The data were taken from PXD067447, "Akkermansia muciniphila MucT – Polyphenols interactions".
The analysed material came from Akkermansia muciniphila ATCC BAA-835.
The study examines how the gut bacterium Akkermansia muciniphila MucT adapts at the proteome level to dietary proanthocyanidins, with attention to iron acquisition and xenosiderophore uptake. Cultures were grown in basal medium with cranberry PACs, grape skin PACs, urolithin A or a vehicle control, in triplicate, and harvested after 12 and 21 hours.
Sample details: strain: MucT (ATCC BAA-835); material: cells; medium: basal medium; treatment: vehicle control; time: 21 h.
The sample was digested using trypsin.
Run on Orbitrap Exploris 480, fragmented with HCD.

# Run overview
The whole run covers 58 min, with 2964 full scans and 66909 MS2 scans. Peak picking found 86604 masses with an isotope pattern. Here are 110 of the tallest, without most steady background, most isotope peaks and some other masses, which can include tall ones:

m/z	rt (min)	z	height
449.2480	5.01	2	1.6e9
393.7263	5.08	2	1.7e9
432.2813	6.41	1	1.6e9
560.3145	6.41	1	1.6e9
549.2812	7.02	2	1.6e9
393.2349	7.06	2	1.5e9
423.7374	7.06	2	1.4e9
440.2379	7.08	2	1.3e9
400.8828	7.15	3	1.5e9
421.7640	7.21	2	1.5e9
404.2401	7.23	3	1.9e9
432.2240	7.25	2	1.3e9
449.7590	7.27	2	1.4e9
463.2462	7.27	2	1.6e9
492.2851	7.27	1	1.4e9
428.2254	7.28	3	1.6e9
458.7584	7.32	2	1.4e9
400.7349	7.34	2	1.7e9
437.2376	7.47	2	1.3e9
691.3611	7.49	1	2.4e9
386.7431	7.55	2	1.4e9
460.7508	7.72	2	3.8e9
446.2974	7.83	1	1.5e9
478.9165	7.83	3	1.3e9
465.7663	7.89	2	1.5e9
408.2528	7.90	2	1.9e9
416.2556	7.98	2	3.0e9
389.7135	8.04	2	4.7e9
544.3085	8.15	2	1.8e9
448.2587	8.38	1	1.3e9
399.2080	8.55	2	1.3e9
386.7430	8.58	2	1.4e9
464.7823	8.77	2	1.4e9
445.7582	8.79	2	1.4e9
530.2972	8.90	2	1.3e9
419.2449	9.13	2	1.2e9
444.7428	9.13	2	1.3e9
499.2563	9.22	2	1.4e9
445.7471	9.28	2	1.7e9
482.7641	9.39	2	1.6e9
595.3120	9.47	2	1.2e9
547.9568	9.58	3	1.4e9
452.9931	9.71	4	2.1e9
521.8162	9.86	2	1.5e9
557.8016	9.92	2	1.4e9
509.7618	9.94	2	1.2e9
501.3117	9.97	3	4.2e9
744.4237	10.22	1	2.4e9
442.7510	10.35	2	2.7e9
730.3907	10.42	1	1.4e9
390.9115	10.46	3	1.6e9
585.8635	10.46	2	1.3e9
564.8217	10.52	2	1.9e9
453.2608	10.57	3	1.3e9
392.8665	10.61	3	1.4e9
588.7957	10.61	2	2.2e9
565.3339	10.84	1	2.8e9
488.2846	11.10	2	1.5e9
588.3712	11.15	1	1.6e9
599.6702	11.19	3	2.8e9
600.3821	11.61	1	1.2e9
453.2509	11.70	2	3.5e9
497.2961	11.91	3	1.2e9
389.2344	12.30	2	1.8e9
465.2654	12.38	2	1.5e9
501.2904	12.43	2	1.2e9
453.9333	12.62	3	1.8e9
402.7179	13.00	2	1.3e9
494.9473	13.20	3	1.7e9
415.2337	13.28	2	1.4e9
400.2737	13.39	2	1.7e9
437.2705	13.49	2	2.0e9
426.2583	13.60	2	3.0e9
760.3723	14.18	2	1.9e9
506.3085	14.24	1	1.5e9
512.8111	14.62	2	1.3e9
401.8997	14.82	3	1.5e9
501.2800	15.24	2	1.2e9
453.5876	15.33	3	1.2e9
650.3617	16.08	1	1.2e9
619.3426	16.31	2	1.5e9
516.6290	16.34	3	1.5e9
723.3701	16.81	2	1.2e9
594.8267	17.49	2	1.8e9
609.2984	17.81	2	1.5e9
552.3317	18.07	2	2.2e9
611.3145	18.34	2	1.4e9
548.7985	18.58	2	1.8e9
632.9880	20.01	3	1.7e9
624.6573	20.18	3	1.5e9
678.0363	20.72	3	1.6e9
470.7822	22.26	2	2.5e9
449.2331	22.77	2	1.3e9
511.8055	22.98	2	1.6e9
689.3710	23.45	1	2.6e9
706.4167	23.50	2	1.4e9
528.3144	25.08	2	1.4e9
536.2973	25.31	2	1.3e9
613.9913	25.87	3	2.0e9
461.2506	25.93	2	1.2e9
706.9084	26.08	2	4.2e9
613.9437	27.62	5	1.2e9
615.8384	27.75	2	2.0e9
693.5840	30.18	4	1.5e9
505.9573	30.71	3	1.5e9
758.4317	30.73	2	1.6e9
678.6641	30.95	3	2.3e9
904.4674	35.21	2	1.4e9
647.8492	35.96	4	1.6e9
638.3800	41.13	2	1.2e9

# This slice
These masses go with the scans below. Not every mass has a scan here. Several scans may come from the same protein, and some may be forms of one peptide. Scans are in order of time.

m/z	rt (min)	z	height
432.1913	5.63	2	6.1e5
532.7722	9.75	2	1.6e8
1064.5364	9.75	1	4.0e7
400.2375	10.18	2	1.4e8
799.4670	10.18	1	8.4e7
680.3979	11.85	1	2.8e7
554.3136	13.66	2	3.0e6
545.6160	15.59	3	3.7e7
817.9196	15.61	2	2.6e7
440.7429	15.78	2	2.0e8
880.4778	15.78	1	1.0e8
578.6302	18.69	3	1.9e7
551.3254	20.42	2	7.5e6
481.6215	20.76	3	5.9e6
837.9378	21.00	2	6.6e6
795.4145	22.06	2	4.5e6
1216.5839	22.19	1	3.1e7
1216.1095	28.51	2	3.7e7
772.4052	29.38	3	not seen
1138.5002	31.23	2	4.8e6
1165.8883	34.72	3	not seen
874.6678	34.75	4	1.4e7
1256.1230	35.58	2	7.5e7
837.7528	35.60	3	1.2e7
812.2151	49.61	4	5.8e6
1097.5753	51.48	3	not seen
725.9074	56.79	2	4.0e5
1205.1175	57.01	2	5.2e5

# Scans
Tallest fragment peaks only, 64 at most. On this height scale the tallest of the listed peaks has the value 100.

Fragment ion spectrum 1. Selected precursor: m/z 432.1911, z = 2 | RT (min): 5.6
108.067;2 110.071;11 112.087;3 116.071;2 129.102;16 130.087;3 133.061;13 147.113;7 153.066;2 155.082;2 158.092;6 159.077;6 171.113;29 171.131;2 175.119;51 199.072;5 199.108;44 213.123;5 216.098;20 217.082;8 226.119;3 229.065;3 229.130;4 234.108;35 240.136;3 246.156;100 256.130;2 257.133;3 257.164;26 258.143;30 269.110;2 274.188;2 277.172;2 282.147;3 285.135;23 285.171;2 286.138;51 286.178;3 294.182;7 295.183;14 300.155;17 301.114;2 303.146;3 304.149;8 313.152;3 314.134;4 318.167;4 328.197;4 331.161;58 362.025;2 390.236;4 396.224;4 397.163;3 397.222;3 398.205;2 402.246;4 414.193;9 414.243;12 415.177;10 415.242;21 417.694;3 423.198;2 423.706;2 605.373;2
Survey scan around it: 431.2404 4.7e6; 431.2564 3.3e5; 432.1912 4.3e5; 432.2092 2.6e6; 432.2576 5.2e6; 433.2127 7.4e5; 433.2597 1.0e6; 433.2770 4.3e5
Peak labels: no assignments
Putative IDs: none found

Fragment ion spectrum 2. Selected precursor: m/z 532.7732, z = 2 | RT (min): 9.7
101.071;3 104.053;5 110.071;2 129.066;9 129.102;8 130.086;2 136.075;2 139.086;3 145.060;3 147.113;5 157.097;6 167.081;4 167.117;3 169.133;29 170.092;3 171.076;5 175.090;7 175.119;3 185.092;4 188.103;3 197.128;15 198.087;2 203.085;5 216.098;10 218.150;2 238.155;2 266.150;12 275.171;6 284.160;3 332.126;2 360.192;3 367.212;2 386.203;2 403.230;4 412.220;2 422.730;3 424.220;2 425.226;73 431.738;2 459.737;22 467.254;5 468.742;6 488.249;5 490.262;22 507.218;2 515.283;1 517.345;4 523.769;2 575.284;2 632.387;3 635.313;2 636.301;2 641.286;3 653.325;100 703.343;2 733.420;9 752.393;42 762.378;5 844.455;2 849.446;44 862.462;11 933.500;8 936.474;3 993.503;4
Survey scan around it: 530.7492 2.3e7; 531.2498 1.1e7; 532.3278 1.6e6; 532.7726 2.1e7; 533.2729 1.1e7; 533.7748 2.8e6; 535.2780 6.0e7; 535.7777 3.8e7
Peak labels:
* 101.07 = a2
* 129.07 = b2
* 129.10 = y1-H2O
* 130.09 = y1-NH3
* 136.08 = imm. Y
* 145.06 = GS internal
* 147.11 = y1
* 157.10 = SP-CO internal
* 167.08 = SP-H2O internal
* 169.13 = PV-CO internal
* 185.09 = SP internal
* 188.10 = a3
* 197.13 = PV internal
* 198.09 = b3-H2O
* 216.10 = b3
* 218.15 = y2
* 266.15 = SPV-H2O internal
* 275.17 = y3
* 284.16 = SPV internal
* 360.19 = PVY internal
* 386.20 = y4-NH3
* 403.23 = y4
* 412.22 = b5
* 425.23 = y8++
* 459.74 = y9-H2O++
* 468.74 = y9++
* 488.25 = y10-H2O++
* 490.26 = y5
* 523.77 = prec-H2O++
* 575.28 = b6
* 635.31 = y6-H2O
* 636.30 = y6-NH3
* 653.33 = y6
* 752.39 = y7
* 849.45 = y8
* 936.47 = y9
* 993.50 = y10
Putative IDs:
1. AGSPVYSQGAK (0.99)
Protein: alpha-L-fucosidase (Amuc_0392, B2UNB9)

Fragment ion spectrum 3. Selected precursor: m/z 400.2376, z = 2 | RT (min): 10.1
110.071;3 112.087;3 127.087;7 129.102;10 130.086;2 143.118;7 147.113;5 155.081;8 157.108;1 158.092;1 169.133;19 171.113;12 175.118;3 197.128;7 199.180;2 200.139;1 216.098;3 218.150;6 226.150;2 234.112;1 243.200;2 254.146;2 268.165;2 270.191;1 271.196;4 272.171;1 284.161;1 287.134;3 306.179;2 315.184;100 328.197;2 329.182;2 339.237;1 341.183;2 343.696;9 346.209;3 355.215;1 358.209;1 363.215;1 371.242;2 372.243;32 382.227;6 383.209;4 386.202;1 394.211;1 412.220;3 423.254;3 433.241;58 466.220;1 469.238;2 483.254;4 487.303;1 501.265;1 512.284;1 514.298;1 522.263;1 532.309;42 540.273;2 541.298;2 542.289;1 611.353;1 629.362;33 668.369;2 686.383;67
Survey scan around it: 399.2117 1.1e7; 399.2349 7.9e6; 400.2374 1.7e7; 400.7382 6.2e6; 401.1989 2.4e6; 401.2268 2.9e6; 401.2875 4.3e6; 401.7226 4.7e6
Peak labels:
* 127.09 = GP-CO internal
* 129.10 = y1-H2O
* 130.09 = y1-NH3
* 143.12 = a2
* 147.11 = y1
* 155.08 = GP internal
* 169.13 = PV-CO internal
* 171.11 = b2
* 197.13 = PV internal
* 200.14 = y2-H2O
* 216.10 = SQ internal
* 218.15 = y2
* 268.17 = b3
* 284.16 = PVS internal
* 287.13 = SQA internal
* 306.18 = y6-H2O++
* 315.18 = y6++
* 328.20 = y3-H2O
* 329.18 = y3-NH3
* 341.18 = GPVS internal
* 343.70 = y7++
* 346.21 = y3
* 386.20 = VSQA internal
* 412.22 = PVSQ internal
* 433.24 = y4
* 483.25 = PVSQA internal
* 514.30 = y5-H2O
* 532.31 = y5
* 611.35 = y6-H2O
* 629.36 = y6
* 668.37 = y7-H2O
* 686.38 = y7
Putative IDs:
1. LGPVSQAK (0.99)
Protein: alpha-L-fucosidase (Amuc_0392, B2UNB9)

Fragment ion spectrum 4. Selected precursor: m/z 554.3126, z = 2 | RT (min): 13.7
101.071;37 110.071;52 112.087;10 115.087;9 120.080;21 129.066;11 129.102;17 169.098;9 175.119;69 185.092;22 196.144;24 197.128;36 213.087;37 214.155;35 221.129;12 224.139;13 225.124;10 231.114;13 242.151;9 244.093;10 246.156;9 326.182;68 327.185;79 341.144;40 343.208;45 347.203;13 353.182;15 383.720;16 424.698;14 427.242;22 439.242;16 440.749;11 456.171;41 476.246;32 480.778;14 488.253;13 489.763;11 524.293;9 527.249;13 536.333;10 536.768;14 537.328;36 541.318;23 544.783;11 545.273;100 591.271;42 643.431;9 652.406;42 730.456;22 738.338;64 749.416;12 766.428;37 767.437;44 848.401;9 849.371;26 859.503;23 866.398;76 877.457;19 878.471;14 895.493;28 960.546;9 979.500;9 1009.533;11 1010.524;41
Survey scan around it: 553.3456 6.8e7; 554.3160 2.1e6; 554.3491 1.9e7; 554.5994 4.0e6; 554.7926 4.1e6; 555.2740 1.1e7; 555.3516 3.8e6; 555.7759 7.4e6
Peak labels:
* 112.09 = imm. R-NH3
* 120.08 = imm. F
* 175.12 = y1
* 221.13 = a2
* 231.11 = b2-H2O
* 246.16 = y2
* 480.78 = y9++
* 643.43 = y6
* 730.46 = y7
* 859.50 = y8
* 960.55 = y9
Putative IDs:
1. FTESGIVKAR (0.90)
Protein: alpha-L-fucosidase (Amuc_0392, B2UNB9)
Looks chimeric with: QIQFDETAR (2+), giving b2 242.15, y3 347.20, y4 476.25, y5 591.27, y6 738.34, y7 866.40

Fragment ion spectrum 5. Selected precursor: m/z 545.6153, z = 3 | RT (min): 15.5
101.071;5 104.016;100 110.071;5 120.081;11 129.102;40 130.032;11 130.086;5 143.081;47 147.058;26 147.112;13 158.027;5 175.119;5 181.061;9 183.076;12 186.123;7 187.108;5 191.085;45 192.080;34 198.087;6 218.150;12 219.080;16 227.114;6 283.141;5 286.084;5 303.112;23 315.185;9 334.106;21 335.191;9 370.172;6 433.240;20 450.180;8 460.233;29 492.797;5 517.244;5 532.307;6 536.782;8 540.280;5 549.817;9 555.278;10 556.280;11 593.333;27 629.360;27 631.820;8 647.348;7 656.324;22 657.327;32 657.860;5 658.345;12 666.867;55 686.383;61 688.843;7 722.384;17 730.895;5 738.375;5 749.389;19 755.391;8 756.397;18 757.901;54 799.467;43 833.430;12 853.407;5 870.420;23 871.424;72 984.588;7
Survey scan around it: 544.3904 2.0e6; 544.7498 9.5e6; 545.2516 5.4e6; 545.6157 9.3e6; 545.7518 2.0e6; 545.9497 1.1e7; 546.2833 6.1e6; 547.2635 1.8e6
Against scan 3, the neutral mass is about 835.36 Da heavier. Recurring here: that scan's y1, y2, y4, y5, y6, y6++ and y7.
Peak labels:
* 101.07 = imm. Q
* 120.08 = imm. F
* 129.10 = y1-H2O
* 130.09 = y1-NH3
* 147.06 = a1
* 147.11 = y1
* 218.15 = y2
* 286.08 = b2-NH3
* 303.11 = b2
* 315.19 = y6++
* 433.24 = y4
* 450.18 = b3
* 492.80 = y10++
* 532.31 = y5
* 549.82 = y11++
* 593.33 = y12++
* 629.36 = y6
* 657.86 = y13-H2O++
* 666.87 = y13++
* 686.38 = y7
* 722.38 = y14-NH3++
* 730.90 = y14++
* 799.47 = y8
* 984.59 = y10
Putative IDs:
1. C(pam)QFSNGKLGPVSQAK (0.90)
Protein: alpha-L-fucosidase (Amuc_0392, B2UNB9)

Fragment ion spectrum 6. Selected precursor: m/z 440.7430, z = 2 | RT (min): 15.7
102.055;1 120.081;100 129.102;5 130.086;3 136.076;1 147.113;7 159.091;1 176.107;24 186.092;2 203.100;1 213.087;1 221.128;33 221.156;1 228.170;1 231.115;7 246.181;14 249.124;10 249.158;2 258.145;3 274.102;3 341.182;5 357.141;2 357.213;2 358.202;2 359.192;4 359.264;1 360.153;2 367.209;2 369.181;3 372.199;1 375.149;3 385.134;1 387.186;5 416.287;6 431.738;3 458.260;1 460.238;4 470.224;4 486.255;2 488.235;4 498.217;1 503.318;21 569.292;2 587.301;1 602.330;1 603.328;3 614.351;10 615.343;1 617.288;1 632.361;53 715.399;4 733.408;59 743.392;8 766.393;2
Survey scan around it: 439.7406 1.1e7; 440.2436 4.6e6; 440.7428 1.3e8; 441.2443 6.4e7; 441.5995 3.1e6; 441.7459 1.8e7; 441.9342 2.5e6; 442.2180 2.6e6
Relative to scan 4, the neutral mass is about 227.14 Da lighter. Moved by the same mass, divided by the ion's charge: scan 4's y6 to 416.29 (y4 here), y7 to 503.32 (y5 here), y8 to 632.36 (y6 here), y9 to 733.41 (y7 here), y9++ to 367.21 (y7++ here).
Peak labels:
* 102.06 = imm. E
* 120.08 = imm. F
* 129.10 = y1-H2O
* 130.09 = y1-NH3
* 147.11 = y1
* 221.13 = a2
* 228.17 = y2-H2O
* 231.12 = b2-H2O
* 246.18 = y2
* 249.12 = b2
* 258.15 = SGI internal
* 274.10 = ESG internal
* 357.21 = SGIV internal
* 358.20 = y7-H2O++
* 359.26 = y3
* 360.15 = b3-H2O
* 367.21 = y7++
* 375.15 = TESG internal
* 387.19 = ESGI internal
* 416.29 = y4
* 431.74 = prec-H2O++
* 503.32 = y5
* 614.35 = y6-H2O
* 617.29 = b6-H2O
* 632.36 = y6
* 715.40 = y7-H2O
* 733.41 = y7
Putative IDs:
1. FTESGIVK (0.99)
Protein: alpha-L-fucosidase (Amuc_0392, B2UNB9)

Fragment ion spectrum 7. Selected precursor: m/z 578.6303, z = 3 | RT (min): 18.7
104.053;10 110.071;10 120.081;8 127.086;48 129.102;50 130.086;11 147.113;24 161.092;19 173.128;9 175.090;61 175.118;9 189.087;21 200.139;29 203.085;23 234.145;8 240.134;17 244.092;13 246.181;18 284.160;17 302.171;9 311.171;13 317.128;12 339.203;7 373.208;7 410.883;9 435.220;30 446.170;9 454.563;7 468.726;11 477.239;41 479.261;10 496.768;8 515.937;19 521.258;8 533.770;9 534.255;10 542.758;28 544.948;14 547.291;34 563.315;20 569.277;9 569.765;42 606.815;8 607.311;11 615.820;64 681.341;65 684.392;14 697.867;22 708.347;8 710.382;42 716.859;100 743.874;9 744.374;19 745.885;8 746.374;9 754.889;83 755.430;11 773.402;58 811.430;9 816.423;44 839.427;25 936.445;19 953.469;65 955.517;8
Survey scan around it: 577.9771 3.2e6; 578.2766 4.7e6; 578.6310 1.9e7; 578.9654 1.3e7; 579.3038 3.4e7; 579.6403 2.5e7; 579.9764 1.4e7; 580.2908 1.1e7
Peak labels:
* 104.05 = imm. M
* 110.07 = imm. H
* 161.09 = a2
* 175.12 = y1
* 189.09 = b2
* 284.16 = b3-H2O
* 302.17 = b3
* 373.21 = b4
* 496.77 = y8++
* 515.94 = y13+++
* 544.95 = y14+++
* 547.29 = y9++
* 606.82 = y10-H2O++
* 607.31 = y10-NH3++
* 615.82 = y10++
* 681.34 = y11++
* 708.35 = y12-NH3++
* 716.86 = y12++
* 773.40 = y13++
Putative IDs:
1. TSLAMHTLYAEGQRR (0.99)
Protein: UvrABC system protein A (Amuc_2176, B2UPV5)

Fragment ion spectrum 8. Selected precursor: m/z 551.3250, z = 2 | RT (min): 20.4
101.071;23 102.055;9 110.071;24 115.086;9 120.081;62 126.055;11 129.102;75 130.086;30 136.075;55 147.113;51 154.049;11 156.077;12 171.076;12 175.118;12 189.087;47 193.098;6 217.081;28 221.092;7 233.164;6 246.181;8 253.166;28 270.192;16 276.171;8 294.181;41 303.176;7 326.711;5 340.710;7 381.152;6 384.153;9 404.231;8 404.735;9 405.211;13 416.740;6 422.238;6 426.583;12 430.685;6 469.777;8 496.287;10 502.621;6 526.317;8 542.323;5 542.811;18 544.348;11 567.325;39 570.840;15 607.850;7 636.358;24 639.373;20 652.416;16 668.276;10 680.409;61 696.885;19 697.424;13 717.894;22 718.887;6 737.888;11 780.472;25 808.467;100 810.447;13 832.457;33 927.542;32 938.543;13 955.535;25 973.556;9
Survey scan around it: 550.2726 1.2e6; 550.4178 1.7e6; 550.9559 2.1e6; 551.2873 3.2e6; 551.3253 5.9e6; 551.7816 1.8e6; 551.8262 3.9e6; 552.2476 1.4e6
Peak labels:
* 101.07 = imm. Q
* 102.06 = imm. E
* 120.08 = imm. F
* 129.10 = y1-H2O
* 130.09 = y1-NH3
* 147.11 = y1
* 253.17 = b2-NH3
* 270.19 = b2
* 276.17 = y2-H2O
* 294.18 = y2
* 340.71 = b6++
* 404.23 = y3-H2O
* 404.74 = b7++
* 405.21 = y3-NH3
* 422.24 = y3
* 496.29 = b4
* 542.32 = prec-H2O++
* 542.81 = prec-NH3++
* 567.33 = b5
* 652.42 = a6
* 680.41 = b6
* 780.47 = a7
* 808.47 = b7
* 832.46 = y7
* 927.54 = a8
* 955.54 = b8
Putative IDs:
1. LRPEALQFK (0.99)
Protein: UvrABC system protein A (Amuc_2176, B2UPV5)

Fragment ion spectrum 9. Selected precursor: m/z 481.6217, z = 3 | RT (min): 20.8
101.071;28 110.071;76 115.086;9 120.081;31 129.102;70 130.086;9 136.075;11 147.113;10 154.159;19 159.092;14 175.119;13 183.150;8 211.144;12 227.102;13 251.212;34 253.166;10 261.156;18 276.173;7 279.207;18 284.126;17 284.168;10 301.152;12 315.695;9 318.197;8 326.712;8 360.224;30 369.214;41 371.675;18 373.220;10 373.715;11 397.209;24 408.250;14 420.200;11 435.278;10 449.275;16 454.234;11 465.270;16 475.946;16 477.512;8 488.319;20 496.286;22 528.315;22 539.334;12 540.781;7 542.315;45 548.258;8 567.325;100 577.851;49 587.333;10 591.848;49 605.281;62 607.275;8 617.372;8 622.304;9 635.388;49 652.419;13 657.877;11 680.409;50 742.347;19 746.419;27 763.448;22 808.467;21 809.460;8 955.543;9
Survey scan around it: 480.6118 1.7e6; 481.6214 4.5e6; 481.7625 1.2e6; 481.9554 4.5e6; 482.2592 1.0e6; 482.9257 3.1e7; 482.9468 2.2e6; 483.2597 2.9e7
Relative to scan 8, this peptide measures about 341.21 Da heavier. The peaks in common include scan 8's b4, b5, b6, b7, b8 and y1. Moved by the same mass: scan 8's y2 to 635.39 (y6 here), y3 to 763.45 (y7 here).
Peak labels:
* 101.07 = imm. Q
* 120.08 = imm. F
* 129.10 = y1-H2O
* 130.09 = y1-NH3
* 147.11 = y1
* 175.12 = b3-H2O++
* 227.10 = PE internal
* 253.17 = b2-NH3
* 261.16 = y3
* 284.17 = b5++
* 318.20 = y6++
* 360.22 = y4
* 373.72 = y7-NH3++
* 475.95 = prec-NH3+++
* 488.32 = y5
* 496.29 = b4
* 542.32 = b9++
* 567.33 = b5
* 587.33 = y11++
* 591.85 = b10++
* 635.39 = y6
* 680.41 = b6
* 746.42 = y7-NH3
* 763.45 = y7
* 808.47 = b7
* 955.54 = b8
Putative IDs:
1. LRPEALQFKVGGK (0.99)
Protein: UvrABC system protein A (Amuc_2176, B2UPV5)

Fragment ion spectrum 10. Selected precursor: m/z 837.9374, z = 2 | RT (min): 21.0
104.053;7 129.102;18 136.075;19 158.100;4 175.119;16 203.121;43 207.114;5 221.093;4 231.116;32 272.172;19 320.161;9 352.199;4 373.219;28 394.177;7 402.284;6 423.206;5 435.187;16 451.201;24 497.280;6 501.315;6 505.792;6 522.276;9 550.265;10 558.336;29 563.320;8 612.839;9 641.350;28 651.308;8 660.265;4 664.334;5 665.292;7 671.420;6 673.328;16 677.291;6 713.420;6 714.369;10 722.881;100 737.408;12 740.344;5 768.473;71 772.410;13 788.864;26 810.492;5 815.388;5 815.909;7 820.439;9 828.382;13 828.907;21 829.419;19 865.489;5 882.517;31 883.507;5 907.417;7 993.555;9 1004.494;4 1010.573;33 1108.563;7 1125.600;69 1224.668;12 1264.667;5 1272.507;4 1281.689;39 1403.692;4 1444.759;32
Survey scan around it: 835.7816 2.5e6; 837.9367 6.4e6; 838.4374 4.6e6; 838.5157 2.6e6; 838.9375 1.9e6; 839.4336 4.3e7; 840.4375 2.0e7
Peak labels:
* 104.05 = imm. M
* 136.08 = imm. Y
* 175.12 = y1
* 203.12 = a2
* 221.09 = YG internal
* 231.12 = b2
* 272.17 = y2
* 320.16 = VYG internal
* 373.22 = y3
* 394.18 = b3
* 423.21 = a4
* 435.19 = YGVD internal
* 451.20 = b4
* 497.28 = y9-NH3++
* 501.32 = y4
* 505.79 = y9++
* 522.28 = a5
* 550.27 = b5
* 558.34 = y5
* 612.84 = y11++
* 641.35 = y12++
* 665.29 = b6
* 671.42 = y6
* 714.37 = y13-NH3++
* 722.88 = y13++
* 768.47 = y7
* 772.41 = y14++
* 829.42 = prec-NH3++
* 865.49 = y8-NH3
* 882.52 = y8
* 993.56 = y9-NH3
* 1010.57 = y9
* 1108.56 = y10-NH3
* 1125.60 = y10
* 1224.67 = y11
* 1264.67 = y12-NH3
* 1281.69 = y12
* 1403.69 = b13
* 1444.76 = y13
Putative IDs:
1. MVYGVDQNPIGKTPR (0.99)
Protein: UvrABC system protein A (Amuc_2176, B2UPV5)

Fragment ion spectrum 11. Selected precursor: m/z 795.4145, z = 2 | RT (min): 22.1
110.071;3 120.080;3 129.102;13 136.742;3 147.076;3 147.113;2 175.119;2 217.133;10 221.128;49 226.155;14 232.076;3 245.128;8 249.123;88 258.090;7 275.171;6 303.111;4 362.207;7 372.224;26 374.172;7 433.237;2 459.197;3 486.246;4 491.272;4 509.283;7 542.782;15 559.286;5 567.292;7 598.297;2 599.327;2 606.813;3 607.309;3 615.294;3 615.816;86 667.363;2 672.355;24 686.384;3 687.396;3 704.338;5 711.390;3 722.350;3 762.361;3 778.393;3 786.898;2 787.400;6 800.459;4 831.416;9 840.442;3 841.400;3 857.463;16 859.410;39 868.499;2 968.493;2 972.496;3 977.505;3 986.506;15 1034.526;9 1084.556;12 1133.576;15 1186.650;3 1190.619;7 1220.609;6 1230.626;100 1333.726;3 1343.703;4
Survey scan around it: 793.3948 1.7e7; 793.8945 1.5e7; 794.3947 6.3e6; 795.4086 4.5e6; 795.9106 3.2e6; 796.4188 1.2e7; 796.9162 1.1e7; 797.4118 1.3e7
Peak labels: no assignments
Putative IDs: no confident match

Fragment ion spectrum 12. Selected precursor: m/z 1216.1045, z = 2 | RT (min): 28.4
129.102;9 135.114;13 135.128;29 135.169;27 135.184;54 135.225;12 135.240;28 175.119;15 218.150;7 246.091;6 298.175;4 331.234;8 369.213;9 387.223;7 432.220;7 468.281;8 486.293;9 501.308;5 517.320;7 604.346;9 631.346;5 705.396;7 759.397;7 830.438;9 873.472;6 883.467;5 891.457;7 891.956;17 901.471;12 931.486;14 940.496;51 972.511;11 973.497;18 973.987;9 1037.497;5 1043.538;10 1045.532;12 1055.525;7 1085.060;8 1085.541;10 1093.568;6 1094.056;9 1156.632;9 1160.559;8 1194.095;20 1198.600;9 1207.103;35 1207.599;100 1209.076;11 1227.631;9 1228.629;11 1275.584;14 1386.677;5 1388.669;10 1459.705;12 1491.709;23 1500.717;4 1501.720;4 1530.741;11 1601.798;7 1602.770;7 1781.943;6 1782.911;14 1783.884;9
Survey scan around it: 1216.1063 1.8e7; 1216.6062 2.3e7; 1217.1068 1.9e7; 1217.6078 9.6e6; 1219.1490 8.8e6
Peak labels:
* 129.10 = y1-H2O
* 218.15 = y2
* 331.23 = y3
* 501.31 = b5
* 604.35 = y5
* 705.40 = y6
* 759.40 = b8
* 830.44 = b9
* 883.47 = b10-H2O
* 901.47 = b10
* 931.49 = y8
* 972.51 = b11
* 1043.54 = b12
* 1045.53 = y9
* 1156.63 = b13
* 1160.56 = y10
* 1207.10 = prec-H2O++
* 1207.60 = prec-NH3++
* 1275.58 = y11
* 1386.68 = b15
* 1388.67 = y12
* 1459.71 = y13
* 1500.72 = b16
* 1501.72 = b16 13C
* 1530.74 = y14
Putative IDs:
1. VKTATSGNAAAAIDDNPETSWLAK (0.99)
Protein: alpha-L-fucosidase (Amuc_0392, B2UNB9)
Looks chimeric with: TITAVYPAGSELPAADKVVDAEGR (2+), giving y1 175.12, b4 387.22, y4 432.22, b5 486.29, y12 1227.63

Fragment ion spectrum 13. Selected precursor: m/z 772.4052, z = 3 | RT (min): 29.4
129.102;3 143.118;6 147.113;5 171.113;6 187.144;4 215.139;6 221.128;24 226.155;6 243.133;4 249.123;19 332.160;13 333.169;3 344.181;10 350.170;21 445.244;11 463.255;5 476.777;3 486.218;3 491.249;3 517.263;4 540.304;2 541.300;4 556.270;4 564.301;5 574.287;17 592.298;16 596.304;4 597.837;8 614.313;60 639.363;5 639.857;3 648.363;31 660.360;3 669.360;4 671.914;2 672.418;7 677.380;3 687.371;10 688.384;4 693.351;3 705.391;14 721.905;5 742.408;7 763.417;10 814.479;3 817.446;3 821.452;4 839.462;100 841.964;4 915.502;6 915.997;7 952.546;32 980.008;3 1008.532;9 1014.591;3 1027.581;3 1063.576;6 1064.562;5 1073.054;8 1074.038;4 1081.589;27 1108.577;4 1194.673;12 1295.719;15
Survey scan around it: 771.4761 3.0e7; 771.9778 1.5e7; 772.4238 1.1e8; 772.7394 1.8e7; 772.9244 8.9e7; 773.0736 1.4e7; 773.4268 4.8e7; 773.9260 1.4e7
Peak labels:
* 129.10 = y1-H2O
* 143.12 = a2
* 147.11 = y1
* 171.11 = b2
* 486.22 = b5
* 597.84 = y11-H2O++
* 693.35 = b13++
* 817.45 = y7
* 841.96 = y15++
* 915.50 = y16++
* 916.00 = y16++ 13C
* 980.01 = y17++
* 1008.53 = y18++
* 1027.58 = y9
* 1073.05 = y19++
* 1108.58 = y20++
Putative IDs:
1. VAEGEFSNLRANPIEQSVNLK (0.90)
Protein: alpha-L-fucosidase (Amuc_0392, B2UNB9)
Looks chimeric with: TFTLELPKPPSGEK (2+), giving b2 249.12, b3 350.17, b4 463.26, y5 517.26, b5 592.30, y6 614.31, y7 742.41, y8 839.46, y9 952.55, y10 1081.59, y11 1194.67, y12 1295.72

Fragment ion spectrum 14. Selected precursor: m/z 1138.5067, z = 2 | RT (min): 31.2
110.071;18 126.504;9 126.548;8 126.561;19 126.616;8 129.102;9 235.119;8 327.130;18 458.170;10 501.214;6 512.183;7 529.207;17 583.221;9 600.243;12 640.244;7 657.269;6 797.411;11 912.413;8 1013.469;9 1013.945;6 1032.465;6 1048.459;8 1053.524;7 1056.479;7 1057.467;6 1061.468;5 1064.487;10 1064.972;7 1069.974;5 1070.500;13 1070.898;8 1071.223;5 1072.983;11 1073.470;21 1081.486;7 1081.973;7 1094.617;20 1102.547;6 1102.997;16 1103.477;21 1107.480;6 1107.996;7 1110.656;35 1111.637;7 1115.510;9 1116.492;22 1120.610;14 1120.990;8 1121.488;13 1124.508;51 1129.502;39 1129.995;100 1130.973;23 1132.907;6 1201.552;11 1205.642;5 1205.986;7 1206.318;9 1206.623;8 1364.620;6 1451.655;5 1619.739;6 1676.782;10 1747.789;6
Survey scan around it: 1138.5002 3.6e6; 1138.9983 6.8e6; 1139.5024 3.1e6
Peak labels: no assignments
Putative IDs: no confident match

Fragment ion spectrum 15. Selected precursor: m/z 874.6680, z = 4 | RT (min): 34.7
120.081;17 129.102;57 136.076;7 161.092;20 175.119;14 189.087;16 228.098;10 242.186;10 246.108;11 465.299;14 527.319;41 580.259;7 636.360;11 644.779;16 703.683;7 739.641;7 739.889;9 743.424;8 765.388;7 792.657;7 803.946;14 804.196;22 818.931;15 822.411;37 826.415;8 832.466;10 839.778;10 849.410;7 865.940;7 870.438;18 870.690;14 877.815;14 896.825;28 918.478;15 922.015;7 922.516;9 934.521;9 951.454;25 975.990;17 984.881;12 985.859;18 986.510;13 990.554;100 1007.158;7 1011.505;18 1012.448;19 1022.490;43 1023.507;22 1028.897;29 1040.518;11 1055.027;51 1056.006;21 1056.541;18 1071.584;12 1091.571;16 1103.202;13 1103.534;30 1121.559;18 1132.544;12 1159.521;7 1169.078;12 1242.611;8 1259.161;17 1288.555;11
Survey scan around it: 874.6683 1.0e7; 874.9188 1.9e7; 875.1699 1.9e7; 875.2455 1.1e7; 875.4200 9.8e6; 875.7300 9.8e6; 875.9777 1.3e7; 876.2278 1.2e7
Peak labels:
* 120.08 = imm. F
* 136.08 = imm. Y
* 161.09 = a2
* 175.12 = y1
* 189.09 = b2
* 228.10 = b3-H2O
* 246.11 = b3
* 580.26 = b10++
* 644.78 = b11++
* 703.68 = y19+++
* 765.39 = y6
* 822.41 = y7
* 849.41 = y30++++
* 918.48 = y16++
* 951.45 = y8
* 975.99 = y17++
* 1011.51 = y18++
* 1012.45 = b9
* 1022.49 = y9
* 1040.52 = y27+++
* 1055.03 = y19++
* 1103.20 = y29+++
* 1103.53 = y29+++ 13C
* 1121.56 = y10
* 1169.08 = y21++
* 1242.61 = y22++
* 1288.56 = b11
Putative IDs:
1. TSGMTDKYQFEVSADGKNWTKVAEGEFSNLR (0.99)
Protein: alpha-L-fucosidase (Amuc_0392, B2UNB9)

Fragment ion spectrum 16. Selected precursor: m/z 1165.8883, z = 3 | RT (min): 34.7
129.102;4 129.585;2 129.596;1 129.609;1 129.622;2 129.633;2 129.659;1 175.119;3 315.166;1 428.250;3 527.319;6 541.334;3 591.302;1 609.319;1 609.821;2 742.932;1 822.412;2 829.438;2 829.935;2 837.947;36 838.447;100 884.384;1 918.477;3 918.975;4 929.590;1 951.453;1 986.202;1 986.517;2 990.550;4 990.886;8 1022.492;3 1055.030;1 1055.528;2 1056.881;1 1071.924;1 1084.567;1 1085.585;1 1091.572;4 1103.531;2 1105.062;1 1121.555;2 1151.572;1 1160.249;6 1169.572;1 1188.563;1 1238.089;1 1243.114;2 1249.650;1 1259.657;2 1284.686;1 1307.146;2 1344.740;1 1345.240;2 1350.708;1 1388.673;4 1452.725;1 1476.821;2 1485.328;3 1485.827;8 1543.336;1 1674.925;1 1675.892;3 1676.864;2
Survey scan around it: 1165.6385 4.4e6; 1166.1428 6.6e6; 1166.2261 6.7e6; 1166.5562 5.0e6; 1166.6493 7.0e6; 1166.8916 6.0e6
The same neutral mass as scan 15, in a different charge state and at about the same time. The peaks in common include scan 15's y1, y7, y8, y9, y10, y16++ and y19++.
Peak labels:
* 175.12 = y1
* 822.41 = y7
* 884.38 = b8
* 918.48 = y16++
* 918.98 = y16++ 13C
* 951.45 = y8
* 1022.49 = y9
* 1055.03 = y19++
* 1055.53 = y19++ 13C
* 1121.56 = y10
* 1249.65 = y11
* 1350.71 = y12
Putative IDs:
1. TSGMTDKYQFEVSADGKNWTKVAEGEFSNLR (0.90)
Protein: alpha-L-fucosidase (Amuc_0392, B2UNB9)

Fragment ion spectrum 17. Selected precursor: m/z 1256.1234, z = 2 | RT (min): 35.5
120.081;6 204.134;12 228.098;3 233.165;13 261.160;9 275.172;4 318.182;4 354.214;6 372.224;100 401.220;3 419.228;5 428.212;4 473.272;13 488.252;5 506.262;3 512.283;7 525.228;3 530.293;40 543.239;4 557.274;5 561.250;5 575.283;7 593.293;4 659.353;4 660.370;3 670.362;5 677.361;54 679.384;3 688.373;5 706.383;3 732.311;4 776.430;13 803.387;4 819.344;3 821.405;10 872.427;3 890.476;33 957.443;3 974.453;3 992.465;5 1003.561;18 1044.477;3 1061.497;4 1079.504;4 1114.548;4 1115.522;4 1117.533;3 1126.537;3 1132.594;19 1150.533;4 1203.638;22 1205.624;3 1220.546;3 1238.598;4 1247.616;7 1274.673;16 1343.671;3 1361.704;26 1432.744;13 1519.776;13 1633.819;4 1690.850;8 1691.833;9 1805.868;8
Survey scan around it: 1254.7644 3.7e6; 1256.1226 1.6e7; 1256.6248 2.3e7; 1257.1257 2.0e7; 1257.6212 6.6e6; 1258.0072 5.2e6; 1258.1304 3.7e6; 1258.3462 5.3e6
Peak labels:
* 120.08 = imm. F
* 204.13 = y2
* 233.17 = a2
* 261.16 = b2
* 275.17 = y3
* 318.18 = b3
* 354.21 = y4-H2O
* 372.22 = y4
* 401.22 = b4-H2O
* 419.23 = b4
* 428.21 = AEIN internal
* 473.27 = y5
* 488.25 = b5-H2O
* 506.26 = b5
* 512.28 = y6-H2O
* 530.29 = y6
* 575.28 = b6-H2O
* 593.29 = b6
* 659.35 = y7-H2O
* 677.36 = y7
* 688.37 = b7-H2O
* 706.38 = b7
* 776.43 = y8
* 803.39 = b8-H2O
* 821.41 = b8
* 890.48 = y9
* 974.45 = b10-H2O
* 992.47 = b10
* 1003.56 = y10
* 1061.50 = b11-H2O
* 1079.50 = b11
* 1117.53 = y24-NH3++
* 1132.59 = y11
* 1150.53 = b12
* 1203.64 = y12
* 1220.55 = b13-NH3
* 1247.62 = prec-NH3++
* 1274.67 = y13
* 1361.70 = y14
* 1432.74 = y15
* 1519.78 = y16
* 1633.82 = y17
* 1690.85 = y18
* 1805.87 = y19
Putative IDs:
1. FIGTSSLDGNSASAAEINVFGTPAGK (0.99)
Protein: alpha-L-fucosidase (Amuc_0392, B2UNB9)

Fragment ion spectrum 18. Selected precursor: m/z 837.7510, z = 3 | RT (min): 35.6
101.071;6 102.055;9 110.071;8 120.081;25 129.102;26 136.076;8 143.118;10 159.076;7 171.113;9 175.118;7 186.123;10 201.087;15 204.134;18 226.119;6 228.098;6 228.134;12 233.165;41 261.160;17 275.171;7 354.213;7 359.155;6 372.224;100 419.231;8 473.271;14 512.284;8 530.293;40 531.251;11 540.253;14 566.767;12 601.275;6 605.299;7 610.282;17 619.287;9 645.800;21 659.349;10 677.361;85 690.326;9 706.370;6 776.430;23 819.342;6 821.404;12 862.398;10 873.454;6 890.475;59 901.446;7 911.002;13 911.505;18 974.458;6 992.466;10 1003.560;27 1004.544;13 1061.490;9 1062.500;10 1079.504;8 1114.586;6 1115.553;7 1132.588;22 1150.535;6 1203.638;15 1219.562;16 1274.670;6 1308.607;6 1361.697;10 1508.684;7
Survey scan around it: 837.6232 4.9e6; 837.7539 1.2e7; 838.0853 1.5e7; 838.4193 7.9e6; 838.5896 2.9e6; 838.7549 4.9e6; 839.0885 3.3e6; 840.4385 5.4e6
The same neutral mass as scan 17, at another charge and at about the same time. Shared peaks include scan 17's y6, y7, y8, y9, y10, y12, y13 and y14.
Peak labels:
* 102.06 = imm. E
* 120.08 = imm. F
* 129.10 = y1-H2O
* 143.12 = IG-CO internal
* 159.08 = GT internal
* 171.11 = IG internal
* 186.12 = y2-H2O
* 201.09 = AE internal
* 204.13 = y2
* 226.12 = PAG internal
* 228.13 = y5-H2O++
* 233.17 = a2
* 261.16 = b2
* 275.17 = y3
* 354.21 = y4-H2O
* 359.16 = SAAE internal
* 372.22 = y4
* 419.23 = b4
* 473.27 = y5
* 512.28 = y6-H2O
* 530.29 = y6
* 659.35 = y7-H2O
* 677.36 = y7
* 706.37 = b7
* 776.43 = y8
* 821.40 = b8
* 873.45 = y9-NH3
* 890.48 = y9
* 974.46 = b10-H2O
* 992.47 = b10
* 1003.56 = y10
* 1061.49 = b11-H2O
* 1062.50 = b11-H2O 13C
* 1079.50 = b11
* 1114.59 = y11-H2O
* 1150.54 = b12
* 1203.64 = y12
* 1219.56 = b13-H2O
* 1274.67 = y13
* 1308.61 = b14
* 1361.70 = y14
* 1508.68 = b16
Putative IDs:
1. FIGTSSLDGNSASAAEINVFGTPAGK (0.99)
Protein: alpha-L-fucosidase (Amuc_0392, B2UNB9)

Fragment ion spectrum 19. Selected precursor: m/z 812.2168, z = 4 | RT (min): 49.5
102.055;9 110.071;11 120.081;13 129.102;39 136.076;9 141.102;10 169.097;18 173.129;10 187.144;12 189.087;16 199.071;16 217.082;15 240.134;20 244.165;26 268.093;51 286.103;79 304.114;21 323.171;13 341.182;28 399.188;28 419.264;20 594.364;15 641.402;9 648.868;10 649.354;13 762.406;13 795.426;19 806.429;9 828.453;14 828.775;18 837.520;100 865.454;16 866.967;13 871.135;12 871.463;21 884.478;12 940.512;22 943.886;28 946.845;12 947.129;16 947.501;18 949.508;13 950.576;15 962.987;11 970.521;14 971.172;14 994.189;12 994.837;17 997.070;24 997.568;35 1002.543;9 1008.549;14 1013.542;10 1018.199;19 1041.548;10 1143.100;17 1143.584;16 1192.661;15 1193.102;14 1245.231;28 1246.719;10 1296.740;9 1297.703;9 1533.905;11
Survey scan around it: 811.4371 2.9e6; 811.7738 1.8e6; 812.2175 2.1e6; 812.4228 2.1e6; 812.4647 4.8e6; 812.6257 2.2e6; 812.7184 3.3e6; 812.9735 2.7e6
Peak labels: no assignments
Putative IDs: no reliable match

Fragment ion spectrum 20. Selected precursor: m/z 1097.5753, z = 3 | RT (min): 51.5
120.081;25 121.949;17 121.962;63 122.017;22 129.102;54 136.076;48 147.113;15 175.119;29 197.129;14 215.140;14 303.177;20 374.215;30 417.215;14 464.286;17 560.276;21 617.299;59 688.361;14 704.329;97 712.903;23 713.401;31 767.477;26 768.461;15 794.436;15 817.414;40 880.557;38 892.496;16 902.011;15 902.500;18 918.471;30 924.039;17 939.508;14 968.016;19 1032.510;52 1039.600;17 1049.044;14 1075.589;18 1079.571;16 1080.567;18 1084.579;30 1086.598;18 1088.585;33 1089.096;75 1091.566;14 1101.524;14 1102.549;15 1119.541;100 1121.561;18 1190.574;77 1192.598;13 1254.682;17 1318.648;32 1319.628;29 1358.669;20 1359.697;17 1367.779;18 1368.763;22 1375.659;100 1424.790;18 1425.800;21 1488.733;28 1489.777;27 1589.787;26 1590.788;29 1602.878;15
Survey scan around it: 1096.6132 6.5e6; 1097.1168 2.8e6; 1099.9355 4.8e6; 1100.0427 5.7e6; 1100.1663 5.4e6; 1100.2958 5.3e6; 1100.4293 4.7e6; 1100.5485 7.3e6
Peak labels:
* 136.08 = imm. Y
* 175.12 = y1
* 197.13 = LT-H2O internal
* 215.14 = LT internal
* 303.18 = y2
* 374.22 = y3
* 560.28 = y5
* 617.30 = y6
* 704.33 = y7
* 712.90 = b14++
* 713.40 = b14++ 13C
* 767.48 = b7
* 794.44 = b15++
* 817.41 = y8
* 880.56 = b8
* 892.50 = b17-H2O++
* 918.47 = y9
* 1032.51 = y10
* 1091.57 = prec-NH3+++
* 1101.52 = y11-H2O
* 1119.54 = y11
* 1190.57 = y12
* 1254.68 = b12
* 1318.65 = y13
* 1367.78 = b13
* 1375.66 = y14
* 1424.79 = b14
* 1425.80 = b14 13C
* 1488.73 = y15
* 1589.79 = y16
* 1590.79 = y16 13C
Putative IDs:
1. ISDPLKLLSETGLGYLTLGQASNTLSGGEAQR selected as M+1 (0.90)
Protein: UvrABC system protein A (Amuc_2176, B2UPV5)

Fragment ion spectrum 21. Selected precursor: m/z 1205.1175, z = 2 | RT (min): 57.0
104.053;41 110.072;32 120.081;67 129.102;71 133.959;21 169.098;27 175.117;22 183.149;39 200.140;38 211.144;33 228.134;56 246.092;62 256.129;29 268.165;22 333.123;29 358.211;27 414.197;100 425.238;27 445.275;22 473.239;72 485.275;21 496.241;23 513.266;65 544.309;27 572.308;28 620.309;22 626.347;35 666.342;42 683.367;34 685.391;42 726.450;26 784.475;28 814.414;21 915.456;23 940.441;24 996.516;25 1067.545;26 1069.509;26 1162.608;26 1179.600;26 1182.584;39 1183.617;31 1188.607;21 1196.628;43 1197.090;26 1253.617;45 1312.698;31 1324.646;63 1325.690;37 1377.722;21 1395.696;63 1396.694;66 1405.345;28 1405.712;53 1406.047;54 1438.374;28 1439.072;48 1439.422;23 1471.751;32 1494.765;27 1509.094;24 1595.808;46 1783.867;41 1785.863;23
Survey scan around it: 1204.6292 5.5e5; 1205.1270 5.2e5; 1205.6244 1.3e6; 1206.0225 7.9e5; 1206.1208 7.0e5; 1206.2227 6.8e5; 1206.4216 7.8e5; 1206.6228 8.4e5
Peak labels:
* 104.05 = imm. M
* 120.08 = imm. F
* 129.10 = y1-H2O
* 200.14 = a2
* 228.13 = b2
* 414.20 = b4
* 485.28 = a5
* 496.24 = b5-NH3
* 513.27 = b5
* 626.35 = b6
* 666.34 = b7-NH3
* 683.37 = b7
* 814.41 = b8
* 915.46 = b9
* 940.44 = y9
* 996.52 = b10-H2O
* 1067.55 = b11-H2O
* 1069.51 = y10
* 1182.58 = y11
* 1253.62 = y12
* 1324.65 = y13
* 1395.70 = y14
* 1396.69 = y14 13C
* 1494.77 = y15
* 1595.81 = y16
* 1783.87 = y18
Putative IDs:
1. NIADVLGMTVAAALECFSAEKGAK (0.99)
Protein: UvrABC system protein A (Amuc_2176, B2UPV5)

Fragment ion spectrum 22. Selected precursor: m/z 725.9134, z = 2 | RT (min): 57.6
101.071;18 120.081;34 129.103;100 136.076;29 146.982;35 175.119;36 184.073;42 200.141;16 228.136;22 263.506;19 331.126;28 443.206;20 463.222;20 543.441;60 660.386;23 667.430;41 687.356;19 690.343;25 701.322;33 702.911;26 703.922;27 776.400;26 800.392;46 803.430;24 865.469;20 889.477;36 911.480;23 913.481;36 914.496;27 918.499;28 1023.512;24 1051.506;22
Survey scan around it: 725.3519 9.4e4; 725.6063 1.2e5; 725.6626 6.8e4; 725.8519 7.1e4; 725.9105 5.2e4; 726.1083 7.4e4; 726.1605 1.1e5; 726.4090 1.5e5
Peak labels: no assignments
Putative IDs: unassigned

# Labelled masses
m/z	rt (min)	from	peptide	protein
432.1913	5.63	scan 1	unknown	-
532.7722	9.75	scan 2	AGSPVYSQGAK	alpha-L-fucosidase (B2UNB9)
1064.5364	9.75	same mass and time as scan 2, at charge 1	AGSPVYSQGAK	alpha-L-fucosidase (B2UNB9)
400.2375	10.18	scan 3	LGPVSQAK	alpha-L-fucosidase (B2UNB9)
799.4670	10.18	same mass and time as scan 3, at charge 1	LGPVSQAK	alpha-L-fucosidase (B2UNB9)
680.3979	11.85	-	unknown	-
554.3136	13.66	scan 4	FTESGIVKAR	alpha-L-fucosidase (B2UNB9)
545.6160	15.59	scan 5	C(pam)QFSNGKLGPVSQAK	alpha-L-fucosidase (B2UNB9)
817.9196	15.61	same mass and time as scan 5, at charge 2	C(pam)QFSNGKLGPVSQAK	alpha-L-fucosidase (B2UNB9)
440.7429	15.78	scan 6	FTESGIVK	alpha-L-fucosidase (B2UNB9)
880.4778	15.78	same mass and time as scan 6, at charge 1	FTESGIVK	alpha-L-fucosidase (B2UNB9)
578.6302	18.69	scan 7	TSLAMHTLYAEGQRR	UvrABC system protein A (B2UPV5)
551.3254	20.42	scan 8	LRPEALQFK	UvrABC system protein A (B2UPV5)
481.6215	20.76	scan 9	LRPEALQFKVGGK	UvrABC system protein A (B2UPV5)
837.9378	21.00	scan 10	MVYGVDQNPIGKTPR	UvrABC system protein A (B2UPV5)
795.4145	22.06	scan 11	unknown	-
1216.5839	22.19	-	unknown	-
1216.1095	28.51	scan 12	VKTATSGNAAAAIDDNPETSWLAK	alpha-L-fucosidase (B2UNB9)
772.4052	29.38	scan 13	VAEGEFSNLRANPIEQSVNLK	alpha-L-fucosidase (B2UNB9)
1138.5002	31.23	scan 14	unknown	-
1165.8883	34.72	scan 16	TSGMTDKYQFEVSADGKNWTKVAEGEFSNLR	alpha-L-fucosidase (B2UNB9)
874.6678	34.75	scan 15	TSGMTDKYQFEVSADGKNWTKVAEGEFSNLR	alpha-L-fucosidase (B2UNB9)
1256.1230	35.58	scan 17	FIGTSSLDGNSASAAEINVFGTPAGK	alpha-L-fucosidase (B2UNB9)
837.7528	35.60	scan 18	FIGTSSLDGNSASAAEINVFGTPAGK	alpha-L-fucosidase (B2UNB9)
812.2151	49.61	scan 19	unknown	-
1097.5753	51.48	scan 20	ISDPLKLLSETGLGYLTLGQASNTLSGGEAQR selected as M+1	UvrABC system protein A (B2UPV5)
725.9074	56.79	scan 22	unknown	-
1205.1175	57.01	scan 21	NIADVLGMTVAAALECFSAEKGAK	UvrABC system protein A (B2UPV5)

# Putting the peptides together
- Scans 2, 3, 4, 5, 6, 12, 13, 15, 16, 17 and 18: 9 peptides of alpha-L-fucosidase (Amuc_0392, B2UNB9). These scans cover residues 534-569, 579-602, 632-673 and 684-709 of its 709 residues.
- Scans 7, 8, 9, 10, 20 and 21: 6 peptides of UvrABC system protein A (Amuc_2176, B2UPV5). These scans cover residues 43-57, 408-420, 777-800, 1569-1583 and 1691-1722 of its 1840 residues.